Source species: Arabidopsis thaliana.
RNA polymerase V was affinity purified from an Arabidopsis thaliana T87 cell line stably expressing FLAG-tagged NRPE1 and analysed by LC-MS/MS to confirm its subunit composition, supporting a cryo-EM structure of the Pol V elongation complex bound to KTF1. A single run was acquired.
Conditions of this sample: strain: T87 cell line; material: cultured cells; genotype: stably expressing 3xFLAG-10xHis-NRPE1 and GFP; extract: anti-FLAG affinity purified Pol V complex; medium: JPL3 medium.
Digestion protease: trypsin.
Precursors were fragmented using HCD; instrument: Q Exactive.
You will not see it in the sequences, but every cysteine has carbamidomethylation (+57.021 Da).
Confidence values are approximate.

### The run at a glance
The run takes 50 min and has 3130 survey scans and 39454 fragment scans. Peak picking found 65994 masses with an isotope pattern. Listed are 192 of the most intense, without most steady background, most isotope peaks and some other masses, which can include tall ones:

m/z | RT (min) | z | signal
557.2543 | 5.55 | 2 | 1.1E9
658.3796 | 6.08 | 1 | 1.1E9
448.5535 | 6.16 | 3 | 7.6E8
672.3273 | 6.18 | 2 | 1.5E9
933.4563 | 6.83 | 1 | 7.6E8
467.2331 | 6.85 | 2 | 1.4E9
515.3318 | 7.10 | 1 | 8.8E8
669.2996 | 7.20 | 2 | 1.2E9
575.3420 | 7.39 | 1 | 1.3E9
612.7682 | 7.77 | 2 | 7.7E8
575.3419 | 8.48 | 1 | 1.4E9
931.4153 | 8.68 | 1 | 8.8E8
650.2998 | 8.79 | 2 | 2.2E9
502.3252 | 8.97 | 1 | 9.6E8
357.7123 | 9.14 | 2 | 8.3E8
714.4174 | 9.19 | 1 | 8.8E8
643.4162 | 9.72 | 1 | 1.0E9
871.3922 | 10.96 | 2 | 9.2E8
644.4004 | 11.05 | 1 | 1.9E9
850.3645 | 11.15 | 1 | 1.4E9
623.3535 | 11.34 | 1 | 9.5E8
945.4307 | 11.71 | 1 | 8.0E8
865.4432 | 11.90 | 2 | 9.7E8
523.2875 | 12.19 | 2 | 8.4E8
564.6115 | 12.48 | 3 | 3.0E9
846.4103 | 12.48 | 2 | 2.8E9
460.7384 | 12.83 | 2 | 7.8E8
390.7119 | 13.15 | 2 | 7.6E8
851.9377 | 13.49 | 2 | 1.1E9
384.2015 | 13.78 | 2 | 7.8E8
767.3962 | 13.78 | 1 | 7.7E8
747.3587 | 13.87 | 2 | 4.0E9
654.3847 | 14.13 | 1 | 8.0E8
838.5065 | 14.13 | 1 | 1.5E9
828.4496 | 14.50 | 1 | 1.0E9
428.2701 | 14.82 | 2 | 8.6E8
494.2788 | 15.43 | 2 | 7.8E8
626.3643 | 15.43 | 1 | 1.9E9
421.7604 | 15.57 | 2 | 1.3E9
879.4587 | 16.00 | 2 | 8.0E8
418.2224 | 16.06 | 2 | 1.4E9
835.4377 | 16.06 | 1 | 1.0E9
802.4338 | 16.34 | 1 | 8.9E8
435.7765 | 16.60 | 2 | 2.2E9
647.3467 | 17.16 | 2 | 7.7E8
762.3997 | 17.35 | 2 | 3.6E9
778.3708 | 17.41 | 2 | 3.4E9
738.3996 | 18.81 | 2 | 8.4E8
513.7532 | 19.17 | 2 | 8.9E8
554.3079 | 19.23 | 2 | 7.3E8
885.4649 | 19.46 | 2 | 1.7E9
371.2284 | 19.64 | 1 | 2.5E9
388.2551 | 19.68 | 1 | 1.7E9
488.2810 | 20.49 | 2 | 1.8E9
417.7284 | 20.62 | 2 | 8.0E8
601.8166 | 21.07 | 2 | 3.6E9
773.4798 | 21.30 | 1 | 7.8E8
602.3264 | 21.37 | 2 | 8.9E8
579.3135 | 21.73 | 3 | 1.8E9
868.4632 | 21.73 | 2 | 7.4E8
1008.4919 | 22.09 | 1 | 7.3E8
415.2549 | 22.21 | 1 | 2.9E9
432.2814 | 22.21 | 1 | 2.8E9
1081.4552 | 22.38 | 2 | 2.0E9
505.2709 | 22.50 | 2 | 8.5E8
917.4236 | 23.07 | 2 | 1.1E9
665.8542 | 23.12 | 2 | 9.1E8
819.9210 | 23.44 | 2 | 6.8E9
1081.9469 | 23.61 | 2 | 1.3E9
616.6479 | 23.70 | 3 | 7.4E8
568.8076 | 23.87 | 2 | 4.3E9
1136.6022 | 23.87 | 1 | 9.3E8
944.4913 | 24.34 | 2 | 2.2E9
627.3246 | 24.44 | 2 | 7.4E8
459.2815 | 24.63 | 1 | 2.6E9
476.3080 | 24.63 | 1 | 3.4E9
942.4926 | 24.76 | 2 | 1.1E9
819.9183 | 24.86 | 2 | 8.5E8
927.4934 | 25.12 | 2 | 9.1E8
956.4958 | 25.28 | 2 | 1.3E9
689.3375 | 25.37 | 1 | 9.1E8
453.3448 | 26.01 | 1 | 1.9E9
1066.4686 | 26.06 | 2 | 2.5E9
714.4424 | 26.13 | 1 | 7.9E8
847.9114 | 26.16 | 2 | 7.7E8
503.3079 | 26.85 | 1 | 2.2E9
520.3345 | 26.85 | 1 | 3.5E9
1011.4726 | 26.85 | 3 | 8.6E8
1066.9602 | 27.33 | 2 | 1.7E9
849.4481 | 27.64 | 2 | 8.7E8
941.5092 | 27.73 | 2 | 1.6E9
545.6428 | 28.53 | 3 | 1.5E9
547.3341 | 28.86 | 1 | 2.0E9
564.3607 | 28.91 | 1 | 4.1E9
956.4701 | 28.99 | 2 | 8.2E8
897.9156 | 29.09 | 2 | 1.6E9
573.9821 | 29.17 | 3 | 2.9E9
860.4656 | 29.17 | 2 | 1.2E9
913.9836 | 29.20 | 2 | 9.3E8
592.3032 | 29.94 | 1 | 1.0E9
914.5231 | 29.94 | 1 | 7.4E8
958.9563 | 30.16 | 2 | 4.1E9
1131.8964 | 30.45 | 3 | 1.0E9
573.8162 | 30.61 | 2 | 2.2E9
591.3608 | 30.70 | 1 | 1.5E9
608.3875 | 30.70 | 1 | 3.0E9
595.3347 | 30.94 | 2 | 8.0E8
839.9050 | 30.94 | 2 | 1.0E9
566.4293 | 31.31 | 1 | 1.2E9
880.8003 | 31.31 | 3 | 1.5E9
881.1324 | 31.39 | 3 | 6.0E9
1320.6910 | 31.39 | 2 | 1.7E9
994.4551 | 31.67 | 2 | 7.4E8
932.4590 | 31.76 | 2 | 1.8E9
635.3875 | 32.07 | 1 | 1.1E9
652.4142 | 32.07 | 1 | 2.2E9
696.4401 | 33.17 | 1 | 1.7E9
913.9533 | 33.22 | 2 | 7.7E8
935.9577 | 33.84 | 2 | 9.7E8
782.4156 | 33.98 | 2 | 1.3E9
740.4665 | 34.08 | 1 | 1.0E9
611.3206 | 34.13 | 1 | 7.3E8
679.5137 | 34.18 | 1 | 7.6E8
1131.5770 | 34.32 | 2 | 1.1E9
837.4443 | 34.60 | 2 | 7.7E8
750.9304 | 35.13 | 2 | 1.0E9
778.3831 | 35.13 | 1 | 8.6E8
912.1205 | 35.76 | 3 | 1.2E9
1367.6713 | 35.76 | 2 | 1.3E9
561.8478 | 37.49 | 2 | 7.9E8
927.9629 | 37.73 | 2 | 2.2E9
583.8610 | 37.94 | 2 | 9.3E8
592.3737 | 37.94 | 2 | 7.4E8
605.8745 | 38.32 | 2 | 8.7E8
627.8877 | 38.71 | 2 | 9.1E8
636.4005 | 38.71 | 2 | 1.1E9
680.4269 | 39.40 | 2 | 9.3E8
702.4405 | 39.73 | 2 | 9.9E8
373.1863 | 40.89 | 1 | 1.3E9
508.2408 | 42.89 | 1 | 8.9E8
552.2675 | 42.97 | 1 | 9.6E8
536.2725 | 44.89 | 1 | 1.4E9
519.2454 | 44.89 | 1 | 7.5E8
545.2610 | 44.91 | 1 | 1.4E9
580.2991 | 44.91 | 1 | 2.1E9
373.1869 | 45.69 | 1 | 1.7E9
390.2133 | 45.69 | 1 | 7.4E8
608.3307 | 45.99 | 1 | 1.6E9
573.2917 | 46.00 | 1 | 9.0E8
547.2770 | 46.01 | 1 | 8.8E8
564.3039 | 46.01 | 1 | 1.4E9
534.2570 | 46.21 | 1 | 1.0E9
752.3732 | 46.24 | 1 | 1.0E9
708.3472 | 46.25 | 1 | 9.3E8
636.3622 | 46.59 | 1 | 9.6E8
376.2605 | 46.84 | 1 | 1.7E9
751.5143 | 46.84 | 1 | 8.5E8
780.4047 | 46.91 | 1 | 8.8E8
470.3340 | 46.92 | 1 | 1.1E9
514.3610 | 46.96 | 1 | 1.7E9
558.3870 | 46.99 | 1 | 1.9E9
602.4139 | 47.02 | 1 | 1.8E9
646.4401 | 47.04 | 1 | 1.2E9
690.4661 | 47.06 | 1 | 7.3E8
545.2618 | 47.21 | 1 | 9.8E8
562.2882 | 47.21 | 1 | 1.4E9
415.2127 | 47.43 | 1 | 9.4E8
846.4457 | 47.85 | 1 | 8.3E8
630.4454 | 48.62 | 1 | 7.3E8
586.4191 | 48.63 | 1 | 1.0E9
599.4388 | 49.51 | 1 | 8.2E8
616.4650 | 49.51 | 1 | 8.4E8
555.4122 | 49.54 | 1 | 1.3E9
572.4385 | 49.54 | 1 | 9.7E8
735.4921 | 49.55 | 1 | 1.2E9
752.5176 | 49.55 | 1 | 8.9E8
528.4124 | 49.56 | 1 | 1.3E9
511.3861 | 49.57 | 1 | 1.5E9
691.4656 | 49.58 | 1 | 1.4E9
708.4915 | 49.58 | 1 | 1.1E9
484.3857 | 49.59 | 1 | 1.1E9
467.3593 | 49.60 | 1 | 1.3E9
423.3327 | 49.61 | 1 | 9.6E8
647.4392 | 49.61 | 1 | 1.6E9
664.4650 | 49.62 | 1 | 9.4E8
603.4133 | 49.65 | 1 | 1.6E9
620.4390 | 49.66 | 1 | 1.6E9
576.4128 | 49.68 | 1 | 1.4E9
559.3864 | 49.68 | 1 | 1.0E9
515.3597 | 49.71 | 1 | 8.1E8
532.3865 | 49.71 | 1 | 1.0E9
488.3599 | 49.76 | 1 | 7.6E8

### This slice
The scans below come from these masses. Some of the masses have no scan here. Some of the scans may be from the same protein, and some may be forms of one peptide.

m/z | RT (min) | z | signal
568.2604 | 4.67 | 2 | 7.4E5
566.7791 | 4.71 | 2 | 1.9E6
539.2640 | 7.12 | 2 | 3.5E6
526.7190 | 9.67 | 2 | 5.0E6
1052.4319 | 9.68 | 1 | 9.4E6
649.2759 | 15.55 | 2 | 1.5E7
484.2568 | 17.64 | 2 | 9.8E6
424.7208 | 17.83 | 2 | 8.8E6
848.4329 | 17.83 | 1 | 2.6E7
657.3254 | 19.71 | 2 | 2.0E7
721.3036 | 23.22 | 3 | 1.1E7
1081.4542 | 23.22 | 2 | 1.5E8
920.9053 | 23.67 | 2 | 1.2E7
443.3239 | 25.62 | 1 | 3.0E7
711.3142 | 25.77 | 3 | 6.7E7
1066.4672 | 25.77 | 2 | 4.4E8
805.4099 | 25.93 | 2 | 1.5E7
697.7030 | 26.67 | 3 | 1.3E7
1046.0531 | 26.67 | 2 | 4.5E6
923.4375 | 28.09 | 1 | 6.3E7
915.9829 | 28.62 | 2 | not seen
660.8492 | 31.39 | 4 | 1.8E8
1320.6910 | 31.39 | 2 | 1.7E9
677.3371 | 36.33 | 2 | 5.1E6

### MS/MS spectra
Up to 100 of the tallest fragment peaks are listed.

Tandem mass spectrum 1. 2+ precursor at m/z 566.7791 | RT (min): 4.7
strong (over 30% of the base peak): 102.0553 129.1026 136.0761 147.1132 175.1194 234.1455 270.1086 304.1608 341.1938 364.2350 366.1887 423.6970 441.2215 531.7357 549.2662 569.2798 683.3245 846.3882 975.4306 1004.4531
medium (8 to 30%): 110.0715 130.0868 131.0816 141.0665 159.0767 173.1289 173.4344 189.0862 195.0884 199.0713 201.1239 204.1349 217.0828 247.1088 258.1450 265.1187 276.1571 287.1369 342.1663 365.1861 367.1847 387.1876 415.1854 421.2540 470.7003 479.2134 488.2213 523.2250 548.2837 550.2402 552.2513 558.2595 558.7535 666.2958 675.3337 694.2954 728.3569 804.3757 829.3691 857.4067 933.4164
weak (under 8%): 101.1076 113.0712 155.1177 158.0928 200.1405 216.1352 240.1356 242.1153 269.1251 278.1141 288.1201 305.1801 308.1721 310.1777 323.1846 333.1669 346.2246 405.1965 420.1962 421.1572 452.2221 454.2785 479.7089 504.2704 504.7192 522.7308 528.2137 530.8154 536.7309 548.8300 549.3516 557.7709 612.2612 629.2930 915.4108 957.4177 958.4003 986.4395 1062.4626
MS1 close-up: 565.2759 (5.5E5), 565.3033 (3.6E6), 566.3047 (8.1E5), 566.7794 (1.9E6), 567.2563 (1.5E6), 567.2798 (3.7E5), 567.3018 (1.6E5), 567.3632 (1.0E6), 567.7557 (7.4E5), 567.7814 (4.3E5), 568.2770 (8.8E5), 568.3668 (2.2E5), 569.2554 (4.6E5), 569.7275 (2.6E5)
Identified fragments: a1 (101.1076) | Imm-E (102.0553) | y1-H2O (129.1026) | y1-NH3 (130.0868) | y1 (147.1132) | b2 (200.1405) | y2-H2O (258.1450) | y2 (276.1571) | y3-H2O (387.1876) | y3 (405.1965) | b8-H2O++ (420.1962) | y4 (504.2704) | precursor-H2O++ (557.7709) | precursor-NH3++ (558.2595) | b6-NH3 (612.2612) | b6 (629.2930) | y6 (675.3337) | b7 (728.3569) | y7 (804.3757) | b8 (857.4067) | y8-H2O (915.4108) | y8 (933.4164) | b9 (986.4395) | y9 (1004.4531)
Putative peptide: KAEEGNVEEK
Posterior probability: 99%
Other possibilities: -
Protein: Phragmoplastin interacting protein 1 (PHIP1, Q9M3B8)

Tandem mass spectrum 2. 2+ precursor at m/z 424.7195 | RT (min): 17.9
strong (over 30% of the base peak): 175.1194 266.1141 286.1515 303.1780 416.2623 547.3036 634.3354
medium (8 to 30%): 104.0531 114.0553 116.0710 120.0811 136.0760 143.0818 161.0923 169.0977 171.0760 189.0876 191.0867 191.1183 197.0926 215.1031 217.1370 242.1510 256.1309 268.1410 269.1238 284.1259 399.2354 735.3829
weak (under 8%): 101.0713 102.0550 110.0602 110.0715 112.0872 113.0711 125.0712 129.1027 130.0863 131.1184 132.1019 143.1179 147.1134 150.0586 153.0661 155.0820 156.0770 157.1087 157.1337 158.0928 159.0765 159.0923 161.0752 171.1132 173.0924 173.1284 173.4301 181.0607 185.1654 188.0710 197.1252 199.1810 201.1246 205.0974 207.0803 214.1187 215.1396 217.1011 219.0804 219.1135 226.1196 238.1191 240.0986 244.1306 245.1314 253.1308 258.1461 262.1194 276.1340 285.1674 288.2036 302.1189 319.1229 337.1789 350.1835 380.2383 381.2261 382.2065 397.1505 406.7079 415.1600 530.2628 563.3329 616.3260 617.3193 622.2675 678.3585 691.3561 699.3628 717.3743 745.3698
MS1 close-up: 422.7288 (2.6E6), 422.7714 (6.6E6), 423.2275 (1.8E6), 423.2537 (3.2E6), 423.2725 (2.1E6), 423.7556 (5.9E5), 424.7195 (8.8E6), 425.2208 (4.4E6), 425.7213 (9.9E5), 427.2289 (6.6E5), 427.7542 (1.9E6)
Identified fragments: Imm-Q (101.0713) | Imm-M (104.0531) | Imm-R-NH3 (112.0872) | b1 (114.0553) | y1-H2O (157.1087) | y1-NH3 (158.0928) | int TS-CO (161.0923) | int TS-H2O (171.0760) | y1 (175.1194) | int TS (189.0876) | int SM-CO (191.0867) | b2-H2O (197.0926) | b2 (215.1031) | int MI-CO (217.1370) | int SM (219.0804) | int IQ (242.1510) | int MI (245.1314) | b3-H2O (284.1259) | y2-H2O (285.1674) | y2-NH3 (286.1515) | y2 (303.1780) | y3-NH3 (399.2354) | y3 (416.2623) | y4 (547.3036) | y5-H2O (616.3260) | y5 (634.3354) | y6-H2O (717.3743) | y6 (735.3829)
Putative peptide: [Acetyl]-ATSMIQR
Posterior probability: 99%
Other possibilities: -
Protein: Oxaloacetate tautomerase FAHD1, mitochondrial (FAHD1, Q93ZE5) (or a close relative)

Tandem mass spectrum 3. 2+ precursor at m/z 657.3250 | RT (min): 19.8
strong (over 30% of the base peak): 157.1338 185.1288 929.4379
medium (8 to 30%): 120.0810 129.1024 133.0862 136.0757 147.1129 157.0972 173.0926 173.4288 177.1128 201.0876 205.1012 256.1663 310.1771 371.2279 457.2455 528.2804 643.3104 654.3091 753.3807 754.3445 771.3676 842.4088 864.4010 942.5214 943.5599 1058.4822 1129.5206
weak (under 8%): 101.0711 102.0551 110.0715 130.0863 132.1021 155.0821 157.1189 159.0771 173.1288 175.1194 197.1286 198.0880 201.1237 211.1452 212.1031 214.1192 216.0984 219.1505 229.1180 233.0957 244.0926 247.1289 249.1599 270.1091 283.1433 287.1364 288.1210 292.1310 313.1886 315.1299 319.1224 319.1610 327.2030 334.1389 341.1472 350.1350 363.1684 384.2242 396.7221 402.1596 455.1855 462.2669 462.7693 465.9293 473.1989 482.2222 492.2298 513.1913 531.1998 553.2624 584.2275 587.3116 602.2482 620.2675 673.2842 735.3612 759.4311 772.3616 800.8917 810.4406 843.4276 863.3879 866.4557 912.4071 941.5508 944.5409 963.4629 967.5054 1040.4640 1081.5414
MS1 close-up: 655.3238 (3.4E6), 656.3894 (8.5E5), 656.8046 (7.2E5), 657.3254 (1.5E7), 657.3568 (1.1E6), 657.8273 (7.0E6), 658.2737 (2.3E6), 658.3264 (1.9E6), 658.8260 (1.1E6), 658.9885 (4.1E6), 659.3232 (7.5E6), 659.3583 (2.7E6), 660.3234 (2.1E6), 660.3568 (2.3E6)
Identified fragments: Imm-Q (101.0711) | Imm-E (102.0551) | Imm-F (120.0810) | y1-H2O (129.1024) | y1-NH3 (130.0863) | Imm-Y (136.0757) | y1 (147.1129) | a2 (157.1338) | int SA (159.0771) | int AE-CO (173.0926) | b2 (185.1288) | int AE (201.0876) | int QD-CO (216.0984) | int QD (244.0926) | b3 (256.1663) | int AES-H2O (270.1091) | int SAQ (287.1364) | int AES (288.1210) | y2 (310.1771) | int AQD (315.1299) | int DAF (334.1389) | int SAQD (402.1596) | y3 (457.2455) | y4 (528.2804) | y5 (643.3104) | b7-NH3 (654.3091) | y6-NH3 (754.3445) | y6 (771.3676) | y7 (842.4088) | y8-NH3 (912.4071) | y8 (929.4379) | y9-H2O (1040.4640) | y9 (1058.4822) | y10 (1129.5206)
Putative peptide: ALAESAQDAFYK
Posterior probability: 99%
Other possibilities: -
Protein: Hypersensitive-induced response protein 2 (HIR2, Q9CAR7)

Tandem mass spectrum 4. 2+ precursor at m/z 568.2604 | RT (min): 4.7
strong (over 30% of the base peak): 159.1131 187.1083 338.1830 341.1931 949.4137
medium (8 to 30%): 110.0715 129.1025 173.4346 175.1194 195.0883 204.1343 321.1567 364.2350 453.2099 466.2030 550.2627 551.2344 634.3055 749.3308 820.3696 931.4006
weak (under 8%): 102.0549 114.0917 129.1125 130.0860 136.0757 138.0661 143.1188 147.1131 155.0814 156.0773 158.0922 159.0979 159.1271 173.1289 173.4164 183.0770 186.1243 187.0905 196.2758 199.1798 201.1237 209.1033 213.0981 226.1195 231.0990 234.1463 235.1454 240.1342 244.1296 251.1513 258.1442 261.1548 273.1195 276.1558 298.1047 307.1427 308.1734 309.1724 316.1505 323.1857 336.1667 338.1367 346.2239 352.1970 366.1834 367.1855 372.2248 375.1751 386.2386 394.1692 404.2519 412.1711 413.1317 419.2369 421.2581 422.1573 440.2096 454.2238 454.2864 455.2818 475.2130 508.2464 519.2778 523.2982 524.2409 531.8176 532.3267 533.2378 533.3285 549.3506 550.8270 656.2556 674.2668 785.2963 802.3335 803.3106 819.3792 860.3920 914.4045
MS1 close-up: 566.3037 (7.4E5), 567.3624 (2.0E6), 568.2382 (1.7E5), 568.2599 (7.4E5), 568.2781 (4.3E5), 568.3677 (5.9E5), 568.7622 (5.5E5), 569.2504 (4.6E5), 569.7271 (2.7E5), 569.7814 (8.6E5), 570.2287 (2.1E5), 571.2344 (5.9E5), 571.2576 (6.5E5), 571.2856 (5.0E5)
Identified fragments: Imm-E (102.0549) | y1-H2O (129.1025) | y1-NH3 (130.0860) | y1 (147.1131) | a2 (159.1131) | b2 (187.1083) | int DK (244.1296) | y2-H2O (258.1442) | y2 (276.1558) | b3 (316.1505) | y3-H2O (386.2386) | y3 (404.2519) | y8-H2O++ (466.2030) | y8++ (475.2130) | y4 (519.2778) | y5 (634.3055) | y6 (749.3308) | y7 (820.3696) | y8-H2O (931.4006) | y8 (949.4137)
Putative peptide: SVEADDDKEK
Posterior probability: 99%
Other possibilities: -
Protein: Srp40 C-terminal domain-containing protein (At5g57120, A0A178UMD7)

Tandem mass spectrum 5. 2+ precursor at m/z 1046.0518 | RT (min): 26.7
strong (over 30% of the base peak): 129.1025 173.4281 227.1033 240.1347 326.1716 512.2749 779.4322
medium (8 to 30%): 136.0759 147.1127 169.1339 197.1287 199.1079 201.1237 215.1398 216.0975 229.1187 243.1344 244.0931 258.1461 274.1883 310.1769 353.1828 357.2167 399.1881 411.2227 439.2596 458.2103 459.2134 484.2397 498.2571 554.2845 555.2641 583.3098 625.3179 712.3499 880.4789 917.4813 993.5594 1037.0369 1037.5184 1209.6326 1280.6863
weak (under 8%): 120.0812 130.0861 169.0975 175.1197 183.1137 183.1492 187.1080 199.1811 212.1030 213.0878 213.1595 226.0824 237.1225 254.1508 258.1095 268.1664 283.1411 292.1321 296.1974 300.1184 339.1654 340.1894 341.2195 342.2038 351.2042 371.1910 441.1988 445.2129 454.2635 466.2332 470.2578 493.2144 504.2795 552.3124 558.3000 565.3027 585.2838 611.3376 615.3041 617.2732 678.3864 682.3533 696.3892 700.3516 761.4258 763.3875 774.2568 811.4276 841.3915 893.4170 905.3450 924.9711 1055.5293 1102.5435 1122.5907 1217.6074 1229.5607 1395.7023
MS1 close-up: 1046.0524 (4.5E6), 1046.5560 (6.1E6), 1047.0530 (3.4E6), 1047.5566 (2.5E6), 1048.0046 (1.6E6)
Identified fragments: y1-H2O (129.1025) | y1-NH3 (130.0861) | Imm-Y (136.0759) | y1 (147.1127) | b2-H2O (240.1347) | b2 (258.1461) | int PAV (268.1664) | y2 (310.1769) | int PEV (326.1716) | int EVI (342.2038) | y3 (411.2227) | int KPEV (454.2635) | b4-H2O (466.2332) | b4 (484.2397) | y4 (512.2749) | int PEVID (554.2845) | b5-H2O (565.3027) | b5 (583.3098) | y5 (611.3376) | int PEVIDA (625.3179) | b6-H2O (678.3864) | b6 (696.3892) | y7-H2O (761.4258) | y7 (779.4322) | b7 (811.4276) | y8 (880.4789) | y17++ (917.4813) | y9 (993.5594) | precursor-H2O++ (1037.0369) | precursor-NH3++ (1037.5184) | y10 (1122.5907) | y11 (1209.6326) | y12 (1280.6863) | y13 (1395.7023)
Putative peptide: EKPEVIDASELTPAVTTYK
Posterior probability: 99%
Other possibilities: -
Protein: Immunoglobulin G-binding protein G (spg, P06654, Streptococcus sp.), a common contaminant

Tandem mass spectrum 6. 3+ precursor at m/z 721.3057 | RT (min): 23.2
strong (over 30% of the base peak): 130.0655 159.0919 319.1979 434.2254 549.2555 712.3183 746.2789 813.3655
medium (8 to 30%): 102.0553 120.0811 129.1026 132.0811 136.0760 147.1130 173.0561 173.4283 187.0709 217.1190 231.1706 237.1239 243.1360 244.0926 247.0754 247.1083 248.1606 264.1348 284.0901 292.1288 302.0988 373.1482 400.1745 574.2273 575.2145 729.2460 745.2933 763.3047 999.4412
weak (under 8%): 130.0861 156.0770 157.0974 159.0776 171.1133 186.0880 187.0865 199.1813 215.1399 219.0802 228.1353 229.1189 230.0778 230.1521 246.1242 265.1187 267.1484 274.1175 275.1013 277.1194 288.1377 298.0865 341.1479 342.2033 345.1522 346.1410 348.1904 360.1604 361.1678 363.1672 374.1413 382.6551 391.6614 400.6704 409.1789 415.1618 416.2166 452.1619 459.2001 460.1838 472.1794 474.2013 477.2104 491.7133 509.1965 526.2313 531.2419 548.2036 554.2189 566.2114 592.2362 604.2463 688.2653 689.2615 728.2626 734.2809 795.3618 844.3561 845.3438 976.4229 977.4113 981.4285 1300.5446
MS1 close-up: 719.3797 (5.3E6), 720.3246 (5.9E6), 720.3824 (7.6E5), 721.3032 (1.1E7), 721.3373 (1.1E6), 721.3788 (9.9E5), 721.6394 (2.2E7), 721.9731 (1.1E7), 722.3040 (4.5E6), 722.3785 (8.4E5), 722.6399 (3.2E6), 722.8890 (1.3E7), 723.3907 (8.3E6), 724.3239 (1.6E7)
Identified fragments: Imm-E (102.0553) | y1-H2O (129.1026) | y1-NH3 (130.0861) | Imm-Y (136.0760) | y1 (147.1130) | int GV (157.0974) | int GE-CO (159.0776) | Imm-W (159.0919) | int DG (173.0561) | int AN (186.0880) | int GE (187.0709) | int ND (230.0778) | y2-H2O (230.1521) | int TY-CO (237.1239) | int TY-H2O (247.1083) | y2 (248.1606) | a2 (264.1348) | int TY (265.1187) | b2-H2O (274.1175) | b2-NH3 (275.1013) | int DGE-H2O (284.0901) | int WT (288.1377) | b2 (292.1288) | int DGE (302.0988) | y3 (319.1979) | b3-H2O (345.1522) | b3-NH3 (346.1410) | b3 (363.1672) | y4-H2O (416.2166) | y4 (434.2254) | b4-H2O (459.2001) | b4-NH3 (460.1838) | int GEWT (474.2013) | b4 (477.2104) | y8-NH3++ (491.7133) | y5-H2O (531.2419) | y5 (549.2555) | b5-H2O (574.2273) | b5-NH3 (575.2145) | b5 (592.2362) | b6-H2O (688.2653) | b6-NH3 (689.2615) | y6 (712.3183) | b7-H2O (745.2933) | b7-NH3 (746.2789) | b7 (763.3047) | y7-H2O (795.3618) | y7 (813.3655) | b8-H2O (844.3561) | b8-NH3 (845.3438) | b9 (977.4113) | y8-H2O (981.4285) | y8 (999.4412) | y11 (1300.5446)
Putative peptide: QYANDNGVDGEWTYDDATK
Posterior probability: 99%
Other possibilities: -
Protein: Immunoglobulin G-binding protein G (spg, P06654, Streptococcus sp.), a common contaminant

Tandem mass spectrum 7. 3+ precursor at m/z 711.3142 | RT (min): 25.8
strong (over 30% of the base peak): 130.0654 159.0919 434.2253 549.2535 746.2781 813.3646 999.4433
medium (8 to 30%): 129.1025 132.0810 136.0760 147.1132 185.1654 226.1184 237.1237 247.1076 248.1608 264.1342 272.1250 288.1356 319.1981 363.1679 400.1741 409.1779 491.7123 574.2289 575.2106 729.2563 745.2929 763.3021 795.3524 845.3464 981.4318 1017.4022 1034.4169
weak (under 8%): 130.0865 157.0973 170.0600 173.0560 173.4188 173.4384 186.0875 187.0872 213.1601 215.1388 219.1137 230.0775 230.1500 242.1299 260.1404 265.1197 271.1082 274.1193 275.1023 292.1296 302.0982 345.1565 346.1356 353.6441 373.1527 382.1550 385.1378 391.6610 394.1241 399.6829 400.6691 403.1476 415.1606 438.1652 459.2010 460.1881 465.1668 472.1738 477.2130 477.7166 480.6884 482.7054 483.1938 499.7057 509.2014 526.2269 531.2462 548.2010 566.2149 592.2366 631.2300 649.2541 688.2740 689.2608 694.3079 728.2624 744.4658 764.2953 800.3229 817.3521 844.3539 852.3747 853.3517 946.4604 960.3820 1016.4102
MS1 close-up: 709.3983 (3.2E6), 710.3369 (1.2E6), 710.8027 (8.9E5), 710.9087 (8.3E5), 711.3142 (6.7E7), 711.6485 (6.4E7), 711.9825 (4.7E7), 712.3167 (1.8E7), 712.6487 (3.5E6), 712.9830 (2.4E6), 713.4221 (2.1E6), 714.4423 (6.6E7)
Identified fragments: y1-H2O (129.1025) | y1-NH3 (130.0865) | Imm-Y (136.0760) | y1 (147.1132) | int GV (157.0973) | Imm-W (159.0919) | int DG (173.0560) | int AN (186.0875) | int ND (230.0775) | y2-H2O (230.1500) | int TY-CO (237.1237) | int TY-H2O (247.1076) | y2 (248.1608) | int WT-CO (260.1404) | a2 (264.1342) | int TY (265.1197) | int GVD (272.1250) | b2-H2O (274.1193) | b2-NH3 (275.1023) | int WT (288.1356) | b2 (292.1296) | int DDA (302.0982) | y3 (319.1981) | b3-H2O (345.1565) | b3 (363.1679) | int YDD (394.1241) | int DDAT (403.1476) | int ANDN (415.1606) | y4 (434.2253) | b4-H2O (459.2010) | b4-NH3 (460.1881) | b4 (477.2130) | y8-NH3++ (491.7123) | y5-H2O (531.2462) | y5 (549.2535) | b5-H2O (574.2289) | b5-NH3 (575.2106) | b5 (592.2366) | b6-H2O (688.2740) | b6-NH3 (689.2608) | y6-H2O (694.3079) | b7-H2O (745.2929) | b7-NH3 (746.2781) | b7 (763.3021) | y7-H2O (795.3524) | y7 (813.3646) | b8-H2O (844.3539) | b8-NH3 (845.3464) | y8-H2O (981.4318) | y8 (999.4433) | b10-H2O (1016.4102) | b10-NH3 (1017.4022) | b10 (1034.4169)
Putative peptide: QYANDNGVDGVWTYDDATK
Posterior probability: 99%
Other possibilities: -
Protein: Immunoglobulin G-binding protein G (spg, P06654, Streptococcus sp.), a common contaminant

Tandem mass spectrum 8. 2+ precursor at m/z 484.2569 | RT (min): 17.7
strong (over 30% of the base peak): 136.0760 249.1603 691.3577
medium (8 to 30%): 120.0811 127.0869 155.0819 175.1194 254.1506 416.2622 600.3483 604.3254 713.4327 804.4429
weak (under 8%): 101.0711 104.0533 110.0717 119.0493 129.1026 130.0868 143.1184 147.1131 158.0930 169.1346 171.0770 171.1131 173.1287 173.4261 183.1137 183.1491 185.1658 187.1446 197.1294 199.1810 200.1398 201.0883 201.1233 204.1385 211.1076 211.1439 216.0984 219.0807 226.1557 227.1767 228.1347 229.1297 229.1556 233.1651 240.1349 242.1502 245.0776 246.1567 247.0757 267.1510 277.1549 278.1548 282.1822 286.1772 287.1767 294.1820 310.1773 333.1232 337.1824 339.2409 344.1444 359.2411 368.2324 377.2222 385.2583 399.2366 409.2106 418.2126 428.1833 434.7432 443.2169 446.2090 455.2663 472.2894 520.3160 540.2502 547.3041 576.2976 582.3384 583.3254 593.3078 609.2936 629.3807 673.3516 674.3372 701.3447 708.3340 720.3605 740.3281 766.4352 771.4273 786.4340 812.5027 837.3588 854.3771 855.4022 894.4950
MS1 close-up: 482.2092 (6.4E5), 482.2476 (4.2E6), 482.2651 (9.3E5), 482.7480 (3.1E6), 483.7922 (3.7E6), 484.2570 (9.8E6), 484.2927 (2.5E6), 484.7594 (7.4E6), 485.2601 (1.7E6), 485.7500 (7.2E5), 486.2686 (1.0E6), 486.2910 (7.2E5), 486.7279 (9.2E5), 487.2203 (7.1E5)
Identified fragments: Imm-M (104.0533) | Imm-Y (136.0760) | int GI-CO (143.1184) | y1-NH3 (158.0930) | int GI (171.1131) | int LS-CO (173.1287) | y1 (175.1194) | int LS-H2O (183.1137) | int LS (201.1233) | y2-NH3 (229.1297) | int GIA (242.1502) | y2 (246.1567) | a2 (249.1603) | b2 (277.1549) | int SGMG (333.1232) | y3 (359.2411) | y4-NH3 (399.2366) | y4 (416.2622) | y5 (547.3041) | y6 (604.3254) | y7-H2O (673.3516) | y7-NH3 (674.3372) | y7 (691.3577) | y8-H2O (786.4340) | y8 (804.4429)
Putative peptide: YLSGMGIAR
Posterior probability: 99%
Other possibilities: -
Protein: Hypersensitive-induced response protein 2 (HIR2, Q9CAR7)

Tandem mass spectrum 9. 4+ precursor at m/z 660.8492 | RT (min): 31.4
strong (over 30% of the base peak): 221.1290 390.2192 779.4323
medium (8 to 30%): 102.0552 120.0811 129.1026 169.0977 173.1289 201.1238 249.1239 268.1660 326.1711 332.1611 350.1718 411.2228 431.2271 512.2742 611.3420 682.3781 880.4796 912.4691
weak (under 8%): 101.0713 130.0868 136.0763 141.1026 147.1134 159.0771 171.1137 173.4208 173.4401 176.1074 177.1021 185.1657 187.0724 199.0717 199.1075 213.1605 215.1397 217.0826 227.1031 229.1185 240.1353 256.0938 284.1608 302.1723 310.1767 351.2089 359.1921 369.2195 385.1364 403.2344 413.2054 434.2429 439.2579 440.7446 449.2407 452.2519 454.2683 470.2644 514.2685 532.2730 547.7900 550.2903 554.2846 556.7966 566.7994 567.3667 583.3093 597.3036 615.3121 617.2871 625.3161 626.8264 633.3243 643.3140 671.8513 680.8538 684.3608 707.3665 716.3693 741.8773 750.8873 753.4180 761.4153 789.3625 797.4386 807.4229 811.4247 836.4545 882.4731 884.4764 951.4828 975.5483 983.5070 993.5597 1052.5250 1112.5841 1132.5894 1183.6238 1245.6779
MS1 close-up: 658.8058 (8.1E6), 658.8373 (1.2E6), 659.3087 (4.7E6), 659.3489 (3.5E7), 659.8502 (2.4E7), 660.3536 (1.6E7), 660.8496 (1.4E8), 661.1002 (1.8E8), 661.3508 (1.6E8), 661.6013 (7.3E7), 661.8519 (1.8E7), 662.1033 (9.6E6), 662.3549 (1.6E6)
Compared with scan 5, this peptide measures about 549.28 Da heavier. Recurring here: scan 5's y1, y2, y3, y4, y5, y7, y8 and y9. Moved by the same mass: scan 5's b2 to 807.4229 (b7 here), b5 to 1132.5894 (b10 here), b6 to 1245.6779 (b11 here).
Identified fragments: Imm-E (102.0552) | Imm-F (120.0811) | y1-H2O (129.1026) | y1-NH3 (130.0868) | Imm-Y (136.0763) | int PA-CO (141.1026) | y1 (147.1134) | int AS (159.0771) | int PA (169.0977) | int AV (171.1137) | int TV-CO (173.1289) | int VI-CO (185.1657) | int DA (187.0724) | int SE-H2O (199.0717) | int TP (199.1075) | int TV (201.1238) | int VI (213.1605) | int LT (215.1397) | int SE (217.0826) | a2 (221.1290) | int PE (227.1031) | int EV (229.1185) | b2 (249.1239) | int PAV (268.1660) | int TVT-H2O (284.1608) | int TVT (302.1723) | y2 (310.1767) | int PEV (326.1711) | b3-H2O (332.1611) | b3 (350.1718) | int TEK (359.1921) | y7++ (390.2192) | y3 (411.2228) | b4-H2O (431.2271) | int PEVI (439.2579) | y8++ (440.7446) | b4 (449.2407) | int KPEV (454.2683) | int PAVTT (470.2644) | y4 (512.2742) | b5-H2O (532.2730) | b5 (550.2903) | int PEVID (554.2846) | b10++ (566.7994) | y5 (611.3420) | int PEVIDA (625.3161) | int PAVTTY (633.3243) | b12-H2O++ (671.8513) | b12++ (680.8538) | y6 (682.3781) | b13-H2O++ (707.3665) | b13++ (716.3693) | b14-H2O++ (750.8873) | y7-H2O (761.4153) | y7 (779.4323) | b7 (807.4229) | y8 (880.4796) | y9-H2O (975.5483) | y9 (993.5597) | b10 (1132.5894) | b11 (1245.6779)
Putative peptide: TFTVTEKPEVIDASELTPAVTTYK
Posterior probability: 99%
Other possibilities: -
Protein: Immunoglobulin G-binding protein G (spg, P06654, Streptococcus sp.), a common contaminant

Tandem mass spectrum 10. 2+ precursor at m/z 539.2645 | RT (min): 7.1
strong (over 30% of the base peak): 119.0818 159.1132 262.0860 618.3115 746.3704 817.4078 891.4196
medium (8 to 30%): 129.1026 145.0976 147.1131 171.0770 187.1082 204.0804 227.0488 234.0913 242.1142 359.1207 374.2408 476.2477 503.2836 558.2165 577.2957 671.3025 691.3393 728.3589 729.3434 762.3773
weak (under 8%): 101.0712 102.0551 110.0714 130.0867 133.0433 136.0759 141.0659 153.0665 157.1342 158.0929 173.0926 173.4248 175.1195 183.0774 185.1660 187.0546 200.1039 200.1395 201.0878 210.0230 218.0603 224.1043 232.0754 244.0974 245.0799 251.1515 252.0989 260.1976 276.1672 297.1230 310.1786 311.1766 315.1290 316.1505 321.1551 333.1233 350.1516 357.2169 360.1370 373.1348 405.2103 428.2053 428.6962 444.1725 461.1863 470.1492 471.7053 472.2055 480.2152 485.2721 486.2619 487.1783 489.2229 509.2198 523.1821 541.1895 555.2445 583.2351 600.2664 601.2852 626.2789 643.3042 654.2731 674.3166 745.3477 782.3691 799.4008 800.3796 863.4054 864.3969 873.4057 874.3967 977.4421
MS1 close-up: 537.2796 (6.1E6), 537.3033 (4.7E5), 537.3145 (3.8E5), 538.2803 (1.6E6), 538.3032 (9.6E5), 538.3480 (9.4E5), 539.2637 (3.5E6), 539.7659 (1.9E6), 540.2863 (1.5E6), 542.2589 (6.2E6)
Identified fragments: Imm-E (102.0551) | y1-NH3 (158.0929) | a2 (159.1132) | y1 (175.1195) | b2 (187.1082) | y2 (276.1672) | int EAN-H2O (297.1230) | int EAN (315.1290) | b3 (316.1505) | y3 (405.2103) | y4 (476.2477) | y5 (577.2957) | y6-NH3 (674.3166) | y6 (691.3393) | y7-NH3 (745.3477) | y7 (762.3773) | y8-H2O (873.4057) | y8-NH3 (874.3967) | y8 (891.4196)
Putative peptide: SVEANTAETR
Posterior probability: 99%
Other possibilities: -
Protein: Coatomer subunit beta'-3 (At3g15980, Q8L828)

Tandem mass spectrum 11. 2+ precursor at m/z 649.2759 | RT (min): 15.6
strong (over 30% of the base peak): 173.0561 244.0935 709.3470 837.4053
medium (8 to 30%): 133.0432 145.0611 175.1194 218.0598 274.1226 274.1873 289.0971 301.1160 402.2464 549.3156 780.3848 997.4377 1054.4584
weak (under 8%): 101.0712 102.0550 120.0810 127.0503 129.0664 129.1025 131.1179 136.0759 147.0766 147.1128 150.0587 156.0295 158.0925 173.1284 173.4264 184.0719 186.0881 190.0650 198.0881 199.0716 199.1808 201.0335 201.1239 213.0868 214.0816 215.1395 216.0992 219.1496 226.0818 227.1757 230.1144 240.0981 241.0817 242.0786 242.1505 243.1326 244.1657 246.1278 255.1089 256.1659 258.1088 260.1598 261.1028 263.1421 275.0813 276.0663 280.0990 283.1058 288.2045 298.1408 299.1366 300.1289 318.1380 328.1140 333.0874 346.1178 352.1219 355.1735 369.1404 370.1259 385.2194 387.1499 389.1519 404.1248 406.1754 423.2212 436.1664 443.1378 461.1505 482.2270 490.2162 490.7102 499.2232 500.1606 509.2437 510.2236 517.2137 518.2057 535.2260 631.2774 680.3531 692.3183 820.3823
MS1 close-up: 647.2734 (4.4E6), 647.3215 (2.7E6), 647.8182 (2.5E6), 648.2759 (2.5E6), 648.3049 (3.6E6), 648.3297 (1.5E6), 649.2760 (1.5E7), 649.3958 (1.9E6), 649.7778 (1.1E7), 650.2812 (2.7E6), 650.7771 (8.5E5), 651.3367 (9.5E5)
Identified fragments: Imm-Q (101.0712) | Imm-F (120.0810) | int GA (129.0664) | Imm-C(cam) (133.0432) | a2 (145.0611) | y1-NH3 (158.0925) | b2 (173.0561) | y1 (175.1194) | int GAG (186.0881) | int GC-CO (190.0650) | a3 (216.0992) | int GC (218.0598) | b3-H2O (226.0818) | b3 (244.0935) | y2 (274.1873) | int GCG (275.0813) | b4-H2O (283.1058) | int AGC (289.0971) | b4 (301.1160) | int GAGC (346.1178) | y3-NH3 (385.2194) | y3 (402.2464) | int CFQ (436.1664) | b5-H2O (443.1378) | b5 (461.1505) | y8-NH3++ (490.7102) | y8++ (499.2232) | b6-H2O (500.1606) | y4 (549.3156) | y5-NH3 (692.3183) | y5 (709.3470) | y6 (780.3848) | y7-NH3 (820.3823) | y7 (837.4053) | y8 (997.4377) | y9 (1054.4584)
Putative peptide: DGAGCGACFQVR
Posterior probability: 99%
Other possibilities: -
Protein: Expansin-like A1 (EXLA1, Q9LZT4) (or a close relative)

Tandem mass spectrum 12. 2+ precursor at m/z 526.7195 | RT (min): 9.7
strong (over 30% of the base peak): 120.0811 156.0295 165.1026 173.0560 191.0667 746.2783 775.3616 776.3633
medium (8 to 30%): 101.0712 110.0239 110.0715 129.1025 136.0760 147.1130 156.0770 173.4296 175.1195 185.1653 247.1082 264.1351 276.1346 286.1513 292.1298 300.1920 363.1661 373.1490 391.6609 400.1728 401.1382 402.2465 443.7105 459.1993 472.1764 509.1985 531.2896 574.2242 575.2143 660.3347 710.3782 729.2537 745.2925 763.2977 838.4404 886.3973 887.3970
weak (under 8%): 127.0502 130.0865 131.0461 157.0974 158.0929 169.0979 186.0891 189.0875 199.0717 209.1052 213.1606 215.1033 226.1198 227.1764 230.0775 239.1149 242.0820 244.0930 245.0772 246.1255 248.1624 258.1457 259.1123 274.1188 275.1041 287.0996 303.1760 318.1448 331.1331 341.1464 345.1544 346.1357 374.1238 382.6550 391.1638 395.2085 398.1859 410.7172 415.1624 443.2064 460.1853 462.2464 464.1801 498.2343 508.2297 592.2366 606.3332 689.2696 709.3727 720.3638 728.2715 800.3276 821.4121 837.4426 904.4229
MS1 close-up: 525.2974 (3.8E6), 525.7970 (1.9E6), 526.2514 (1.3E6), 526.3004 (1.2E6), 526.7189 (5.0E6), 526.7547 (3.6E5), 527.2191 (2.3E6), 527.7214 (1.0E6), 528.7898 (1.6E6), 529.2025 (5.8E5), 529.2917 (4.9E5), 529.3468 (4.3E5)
Compared with scan 7, the neutral mass is about 1079.50 Da lighter. Shared peaks include scan 7's b2, b3, b5 and b7.
Identified fragments: a1 (101.0712) | Imm-Y (136.0760) | y2-H2O (173.0560) | y2 (191.0667) | a2 (264.1351) | b2-H2O (274.1188) | b2-NH3 (275.1041) | int DNG (287.0996) | b2 (292.1298) | b3-H2O (345.1544) | b3 (363.1661) | b4-H2O (459.1993) | b4-NH3 (460.1853) | int YAND (464.1801) | b5-H2O (574.2242) | b5-NH3 (575.2143) | b5 (592.2366) | b7-H2O (745.2925) | b7-NH3 (746.2783) | b7 (763.2977)
Putative peptide: QYANDNGVDG
Posterior probability: 99%
Other possibilities: -
Protein: Immunoglobulin G-binding protein G (spg, P06654, Streptococcus sp.), a common contaminant

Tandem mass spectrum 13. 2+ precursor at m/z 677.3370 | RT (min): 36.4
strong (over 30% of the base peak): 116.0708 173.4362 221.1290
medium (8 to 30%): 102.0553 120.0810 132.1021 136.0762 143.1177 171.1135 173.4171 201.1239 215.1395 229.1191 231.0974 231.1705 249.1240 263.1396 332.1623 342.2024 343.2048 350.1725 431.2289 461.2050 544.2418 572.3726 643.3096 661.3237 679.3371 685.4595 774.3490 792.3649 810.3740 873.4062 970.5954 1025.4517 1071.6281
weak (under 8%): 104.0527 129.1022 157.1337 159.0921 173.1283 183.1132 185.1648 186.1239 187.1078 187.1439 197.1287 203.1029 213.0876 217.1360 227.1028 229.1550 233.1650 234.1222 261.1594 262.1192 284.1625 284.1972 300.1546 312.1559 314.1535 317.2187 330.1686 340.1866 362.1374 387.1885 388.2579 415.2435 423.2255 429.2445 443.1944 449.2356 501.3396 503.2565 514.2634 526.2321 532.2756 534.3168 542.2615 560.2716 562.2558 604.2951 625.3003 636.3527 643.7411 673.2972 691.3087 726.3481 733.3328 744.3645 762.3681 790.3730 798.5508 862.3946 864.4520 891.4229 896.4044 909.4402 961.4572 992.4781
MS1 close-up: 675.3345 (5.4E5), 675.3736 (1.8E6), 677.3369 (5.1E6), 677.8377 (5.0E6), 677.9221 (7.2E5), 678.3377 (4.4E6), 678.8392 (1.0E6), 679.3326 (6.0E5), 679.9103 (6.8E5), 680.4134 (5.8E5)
Identified fragments: Imm-E (102.0553) | Imm-M (104.0527) | y1 (116.0708) | Imm-F (120.0810) | y2-H2O (197.1287) | y2 (215.1395) | a2 (221.1290) | b2 (249.1240) | int VTE-H2O (312.1559) | int VTE (330.1686) | b3-H2O (332.1623) | b3 (350.1725) | int TEM (362.1374) | b4-H2O (431.2289) | b4 (449.2356) | int VTEM (461.2050) | b5-H2O (532.2756) | b6-H2O (661.3237) | b6 (679.3371) | b7-H2O (792.3649) | b7 (810.3740) | b8-H2O (891.4229) | b8 (909.4402) | b9-H2O (992.4781)
Putative peptide: TFTVTEMVTEVP
Posterior probability: 99%
Other possibilities: -
Protein: Immunoglobulin G-binding protein G (spg, P06654, Streptococcus sp.), a common contaminant

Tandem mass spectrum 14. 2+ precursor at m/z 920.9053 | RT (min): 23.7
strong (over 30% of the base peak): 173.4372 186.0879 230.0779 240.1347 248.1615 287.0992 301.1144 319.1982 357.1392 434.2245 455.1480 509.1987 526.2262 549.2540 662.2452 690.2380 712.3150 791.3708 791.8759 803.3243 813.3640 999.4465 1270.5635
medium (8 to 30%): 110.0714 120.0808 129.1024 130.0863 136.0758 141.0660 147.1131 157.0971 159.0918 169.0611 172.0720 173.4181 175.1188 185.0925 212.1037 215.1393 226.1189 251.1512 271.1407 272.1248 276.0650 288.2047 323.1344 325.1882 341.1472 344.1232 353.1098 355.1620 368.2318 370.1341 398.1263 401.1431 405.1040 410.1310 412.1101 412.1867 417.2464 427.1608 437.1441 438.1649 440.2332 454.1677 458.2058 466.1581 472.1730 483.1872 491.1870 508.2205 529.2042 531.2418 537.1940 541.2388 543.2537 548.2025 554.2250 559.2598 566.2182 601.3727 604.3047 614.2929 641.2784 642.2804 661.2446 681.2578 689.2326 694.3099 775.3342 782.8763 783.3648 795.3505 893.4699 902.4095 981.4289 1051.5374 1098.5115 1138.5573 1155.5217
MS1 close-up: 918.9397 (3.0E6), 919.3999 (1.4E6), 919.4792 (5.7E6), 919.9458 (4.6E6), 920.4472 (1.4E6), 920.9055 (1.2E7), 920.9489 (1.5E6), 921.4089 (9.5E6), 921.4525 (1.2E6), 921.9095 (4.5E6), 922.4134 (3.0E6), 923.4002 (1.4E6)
Relative to scan 7, this peptide measures about 291.12 Da lighter. Recurring here: that scan's y1, y2, y3, y4, y5, y7 and y8. Shifted by that mass: that scan's b4 to 186.0879 (b2 here), b5 to 301.1144 (b3 here).
Identified fragments: y1-H2O (129.1024) | y1-NH3 (130.0863) | Imm-Y (136.0758) | y1 (147.1131) | Imm-W (159.0918) | b2-NH3 (169.0611) | b2 (186.0879) | y2 (248.1615) | int NGV (271.1407) | int GVD (272.1248) | int DNG (287.0992) | b3 (301.1144) | y3 (319.1982) | int NDN (344.1232) | b4-NH3 (398.1263) | int NDNG (401.1431) | y4 (434.2245) | b5-H2O (454.1677) | b5-NH3 (455.1480) | int DGVW (458.2058) | y5-H2O (531.2418) | y5 (549.2540) | b6-NH3 (554.2250) | y6-H2O (694.3099) | y6 (712.3150) | y7-H2O (795.3505) | y7 (813.3640) | y8-H2O (981.4289) | y8 (999.4465) | y9 (1098.5115) | y10 (1155.5217) | y11 (1270.5635)
Putative peptide: ANDNGVDGVWTYDDATK
Posterior probability: 99%
Other possibilities: -
Protein: Immunoglobulin G-binding protein G (spg, P06654, Streptococcus sp.), a common contaminant

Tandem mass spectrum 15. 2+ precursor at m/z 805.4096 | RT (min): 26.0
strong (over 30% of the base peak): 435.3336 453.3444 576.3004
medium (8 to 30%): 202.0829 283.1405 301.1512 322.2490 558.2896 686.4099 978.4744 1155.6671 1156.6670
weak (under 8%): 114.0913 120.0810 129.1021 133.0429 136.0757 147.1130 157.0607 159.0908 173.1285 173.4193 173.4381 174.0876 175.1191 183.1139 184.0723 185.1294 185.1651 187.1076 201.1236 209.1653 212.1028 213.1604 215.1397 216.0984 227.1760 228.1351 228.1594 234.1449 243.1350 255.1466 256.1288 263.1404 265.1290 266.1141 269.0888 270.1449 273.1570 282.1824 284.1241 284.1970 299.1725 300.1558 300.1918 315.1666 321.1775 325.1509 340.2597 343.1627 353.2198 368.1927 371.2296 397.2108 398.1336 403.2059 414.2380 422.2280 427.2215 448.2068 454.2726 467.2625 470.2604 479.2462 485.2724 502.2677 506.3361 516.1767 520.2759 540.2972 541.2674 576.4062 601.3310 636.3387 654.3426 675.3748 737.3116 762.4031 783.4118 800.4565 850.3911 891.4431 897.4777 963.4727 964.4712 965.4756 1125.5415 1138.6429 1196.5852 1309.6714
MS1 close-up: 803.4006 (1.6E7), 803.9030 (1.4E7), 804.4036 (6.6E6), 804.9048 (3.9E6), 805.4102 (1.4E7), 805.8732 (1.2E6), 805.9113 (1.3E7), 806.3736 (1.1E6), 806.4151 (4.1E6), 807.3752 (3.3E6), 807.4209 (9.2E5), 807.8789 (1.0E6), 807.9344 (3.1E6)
Identified fragments: Imm-F (120.0810) | y1-H2O (129.1021) | y1 (147.1130) | a2 (174.0876) | b2-H2O (184.0723) | b2 (202.0829) | y2 (234.1449) | int PGT (256.1288) | a3 (273.1570) | int SVL-H2O (282.1824) | b3-H2O (283.1405) | b3-NH3 (284.1241) | int VLA (284.1970) | int SVL (300.1918) | b3 (301.1512) | y3 (321.1775) | int PGTS (343.1627) | int SVLA (371.2296) | b4-NH3 (397.2108) | b4 (414.2380) | y4 (422.2280) | b5-H2O (467.2625) | y5 (479.2462) | b5 (485.2724) | y6-H2O (558.2896) | y6 (576.3004) | y7 (675.3748) | y8 (762.4031) | y9 (891.4431) | y10 (978.4744) | y11 (1125.5415) | y12 (1196.5852) | y13 (1309.6714)
Putative peptide: NSVLAFSESVPGTSSK
Posterior probability: 99%
Other possibilities: -
Protein: Hypersensitive-induced response protein 2 (HIR2, Q9CAR7)

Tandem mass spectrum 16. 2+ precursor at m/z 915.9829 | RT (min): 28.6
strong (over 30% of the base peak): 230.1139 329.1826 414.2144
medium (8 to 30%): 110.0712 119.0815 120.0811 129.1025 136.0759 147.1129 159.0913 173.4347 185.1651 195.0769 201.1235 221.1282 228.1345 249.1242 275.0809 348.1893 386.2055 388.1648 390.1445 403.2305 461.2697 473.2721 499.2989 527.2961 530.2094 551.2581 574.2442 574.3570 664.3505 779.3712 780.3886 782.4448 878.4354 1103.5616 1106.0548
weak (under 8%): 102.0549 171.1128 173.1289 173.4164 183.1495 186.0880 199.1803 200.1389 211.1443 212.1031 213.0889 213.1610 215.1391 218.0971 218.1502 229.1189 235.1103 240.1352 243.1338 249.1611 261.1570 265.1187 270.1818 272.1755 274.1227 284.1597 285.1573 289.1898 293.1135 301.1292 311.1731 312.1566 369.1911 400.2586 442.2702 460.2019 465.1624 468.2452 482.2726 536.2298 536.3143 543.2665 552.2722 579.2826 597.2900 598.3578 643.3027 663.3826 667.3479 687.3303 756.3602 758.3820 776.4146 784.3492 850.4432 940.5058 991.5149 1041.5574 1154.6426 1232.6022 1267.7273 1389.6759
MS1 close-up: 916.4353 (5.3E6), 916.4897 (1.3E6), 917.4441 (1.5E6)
Identified fragments: Imm-E (102.0549) | y1-H2O (129.1025) | y1 (147.1129) | b2-H2O (212.1031) | b2-NH3 (213.0889) | b2 (230.1139) | y3 (261.1570) | int VIG (270.1818) | b3-H2O (311.1731) | b3-NH3 (312.1566) | b3 (329.1826) | y4 (348.1893) | b4 (442.2702) | y5 (461.2697) | int PTESD (530.2094) | y6 (574.3570) | b6 (598.3578) | y8 (776.4146) | y11 (1103.5616) | y12 (1232.6022)
Putative peptide: TQVIGVEPTESDILSGGK via the M+1 peak
Posterior probability: 90%
Other possibilities: -
Protein: Cysteine synthase, mitochondrial (OASC, Q43725)

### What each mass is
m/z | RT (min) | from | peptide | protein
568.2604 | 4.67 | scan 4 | SVEADDDKEK | Srp40 C-terminal domain-containing protein (A0A178UMD7)
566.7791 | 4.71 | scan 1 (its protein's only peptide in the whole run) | KAEEGNVEEK | PHIP1 (rests on one peptide)
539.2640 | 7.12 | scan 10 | SVEANTAETR | At3g15980
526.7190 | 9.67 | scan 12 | QYANDNGVDG | spg of Streptococcus sp., a contaminant
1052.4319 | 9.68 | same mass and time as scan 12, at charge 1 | QYANDNGVDG | spg of Streptococcus sp., a contaminant
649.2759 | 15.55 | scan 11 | DGAGCGACFQVR | EXLA1 (or a close relative)
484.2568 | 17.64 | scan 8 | YLSGMGIAR | HIR2
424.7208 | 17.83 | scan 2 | [Acetyl]-ATSMIQR | FAHD1 (or a close relative)
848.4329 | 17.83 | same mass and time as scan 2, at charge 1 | [Acetyl]-ATSMIQR | FAHD1 (or a close relative)
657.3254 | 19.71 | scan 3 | ALAESAQDAFYK | HIR2
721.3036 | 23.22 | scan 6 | QYANDNGVDGEWTYDDATK | spg of Streptococcus sp., a contaminant
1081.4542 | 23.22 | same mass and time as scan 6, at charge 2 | QYANDNGVDGEWTYDDATK | spg of Streptococcus sp., a contaminant
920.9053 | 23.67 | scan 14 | ANDNGVDGVWTYDDATK | spg of Streptococcus sp., a contaminant
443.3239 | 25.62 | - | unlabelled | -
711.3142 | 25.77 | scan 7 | QYANDNGVDGVWTYDDATK | spg of Streptococcus sp., a contaminant
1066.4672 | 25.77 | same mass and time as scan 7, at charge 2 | QYANDNGVDGVWTYDDATK | spg of Streptococcus sp., a contaminant
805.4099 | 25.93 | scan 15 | NSVLAFSESVPGTSSK | HIR2
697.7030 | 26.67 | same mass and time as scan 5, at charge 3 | EKPEVIDASELTPAVTTYK | spg of Streptococcus sp., a contaminant
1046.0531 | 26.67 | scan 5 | EKPEVIDASELTPAVTTYK | spg of Streptococcus sp., a contaminant
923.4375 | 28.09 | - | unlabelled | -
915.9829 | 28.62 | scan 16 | TQVIGVEPTESDILSGGK via the M+1 peak | OASC
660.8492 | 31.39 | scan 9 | TFTVTEKPEVIDASELTPAVTTYK | spg of Streptococcus sp., a contaminant
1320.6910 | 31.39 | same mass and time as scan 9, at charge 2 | TFTVTEKPEVIDASELTPAVTTYK | spg of Streptococcus sp., a contaminant
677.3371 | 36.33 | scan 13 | TFTVTEMVTEVP | spg of Streptococcus sp., a contaminant

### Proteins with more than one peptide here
- Scans 3, 8 and 15: 3 peptides of Hypersensitive-induced response protein 2 (HIR2, Q9CAR7). These scans cover residues 78-89, 197-205 and 216-231 of its 286 residues.
- Scans 5, 6, 7, 9, 12, 13 and 14: 7 peptides of Immunoglobulin G-binding protein G (spg, P06654, Streptococcus sp.), a common contaminant. These scans cover residues 258-300 and 328-358 of its 448 residues.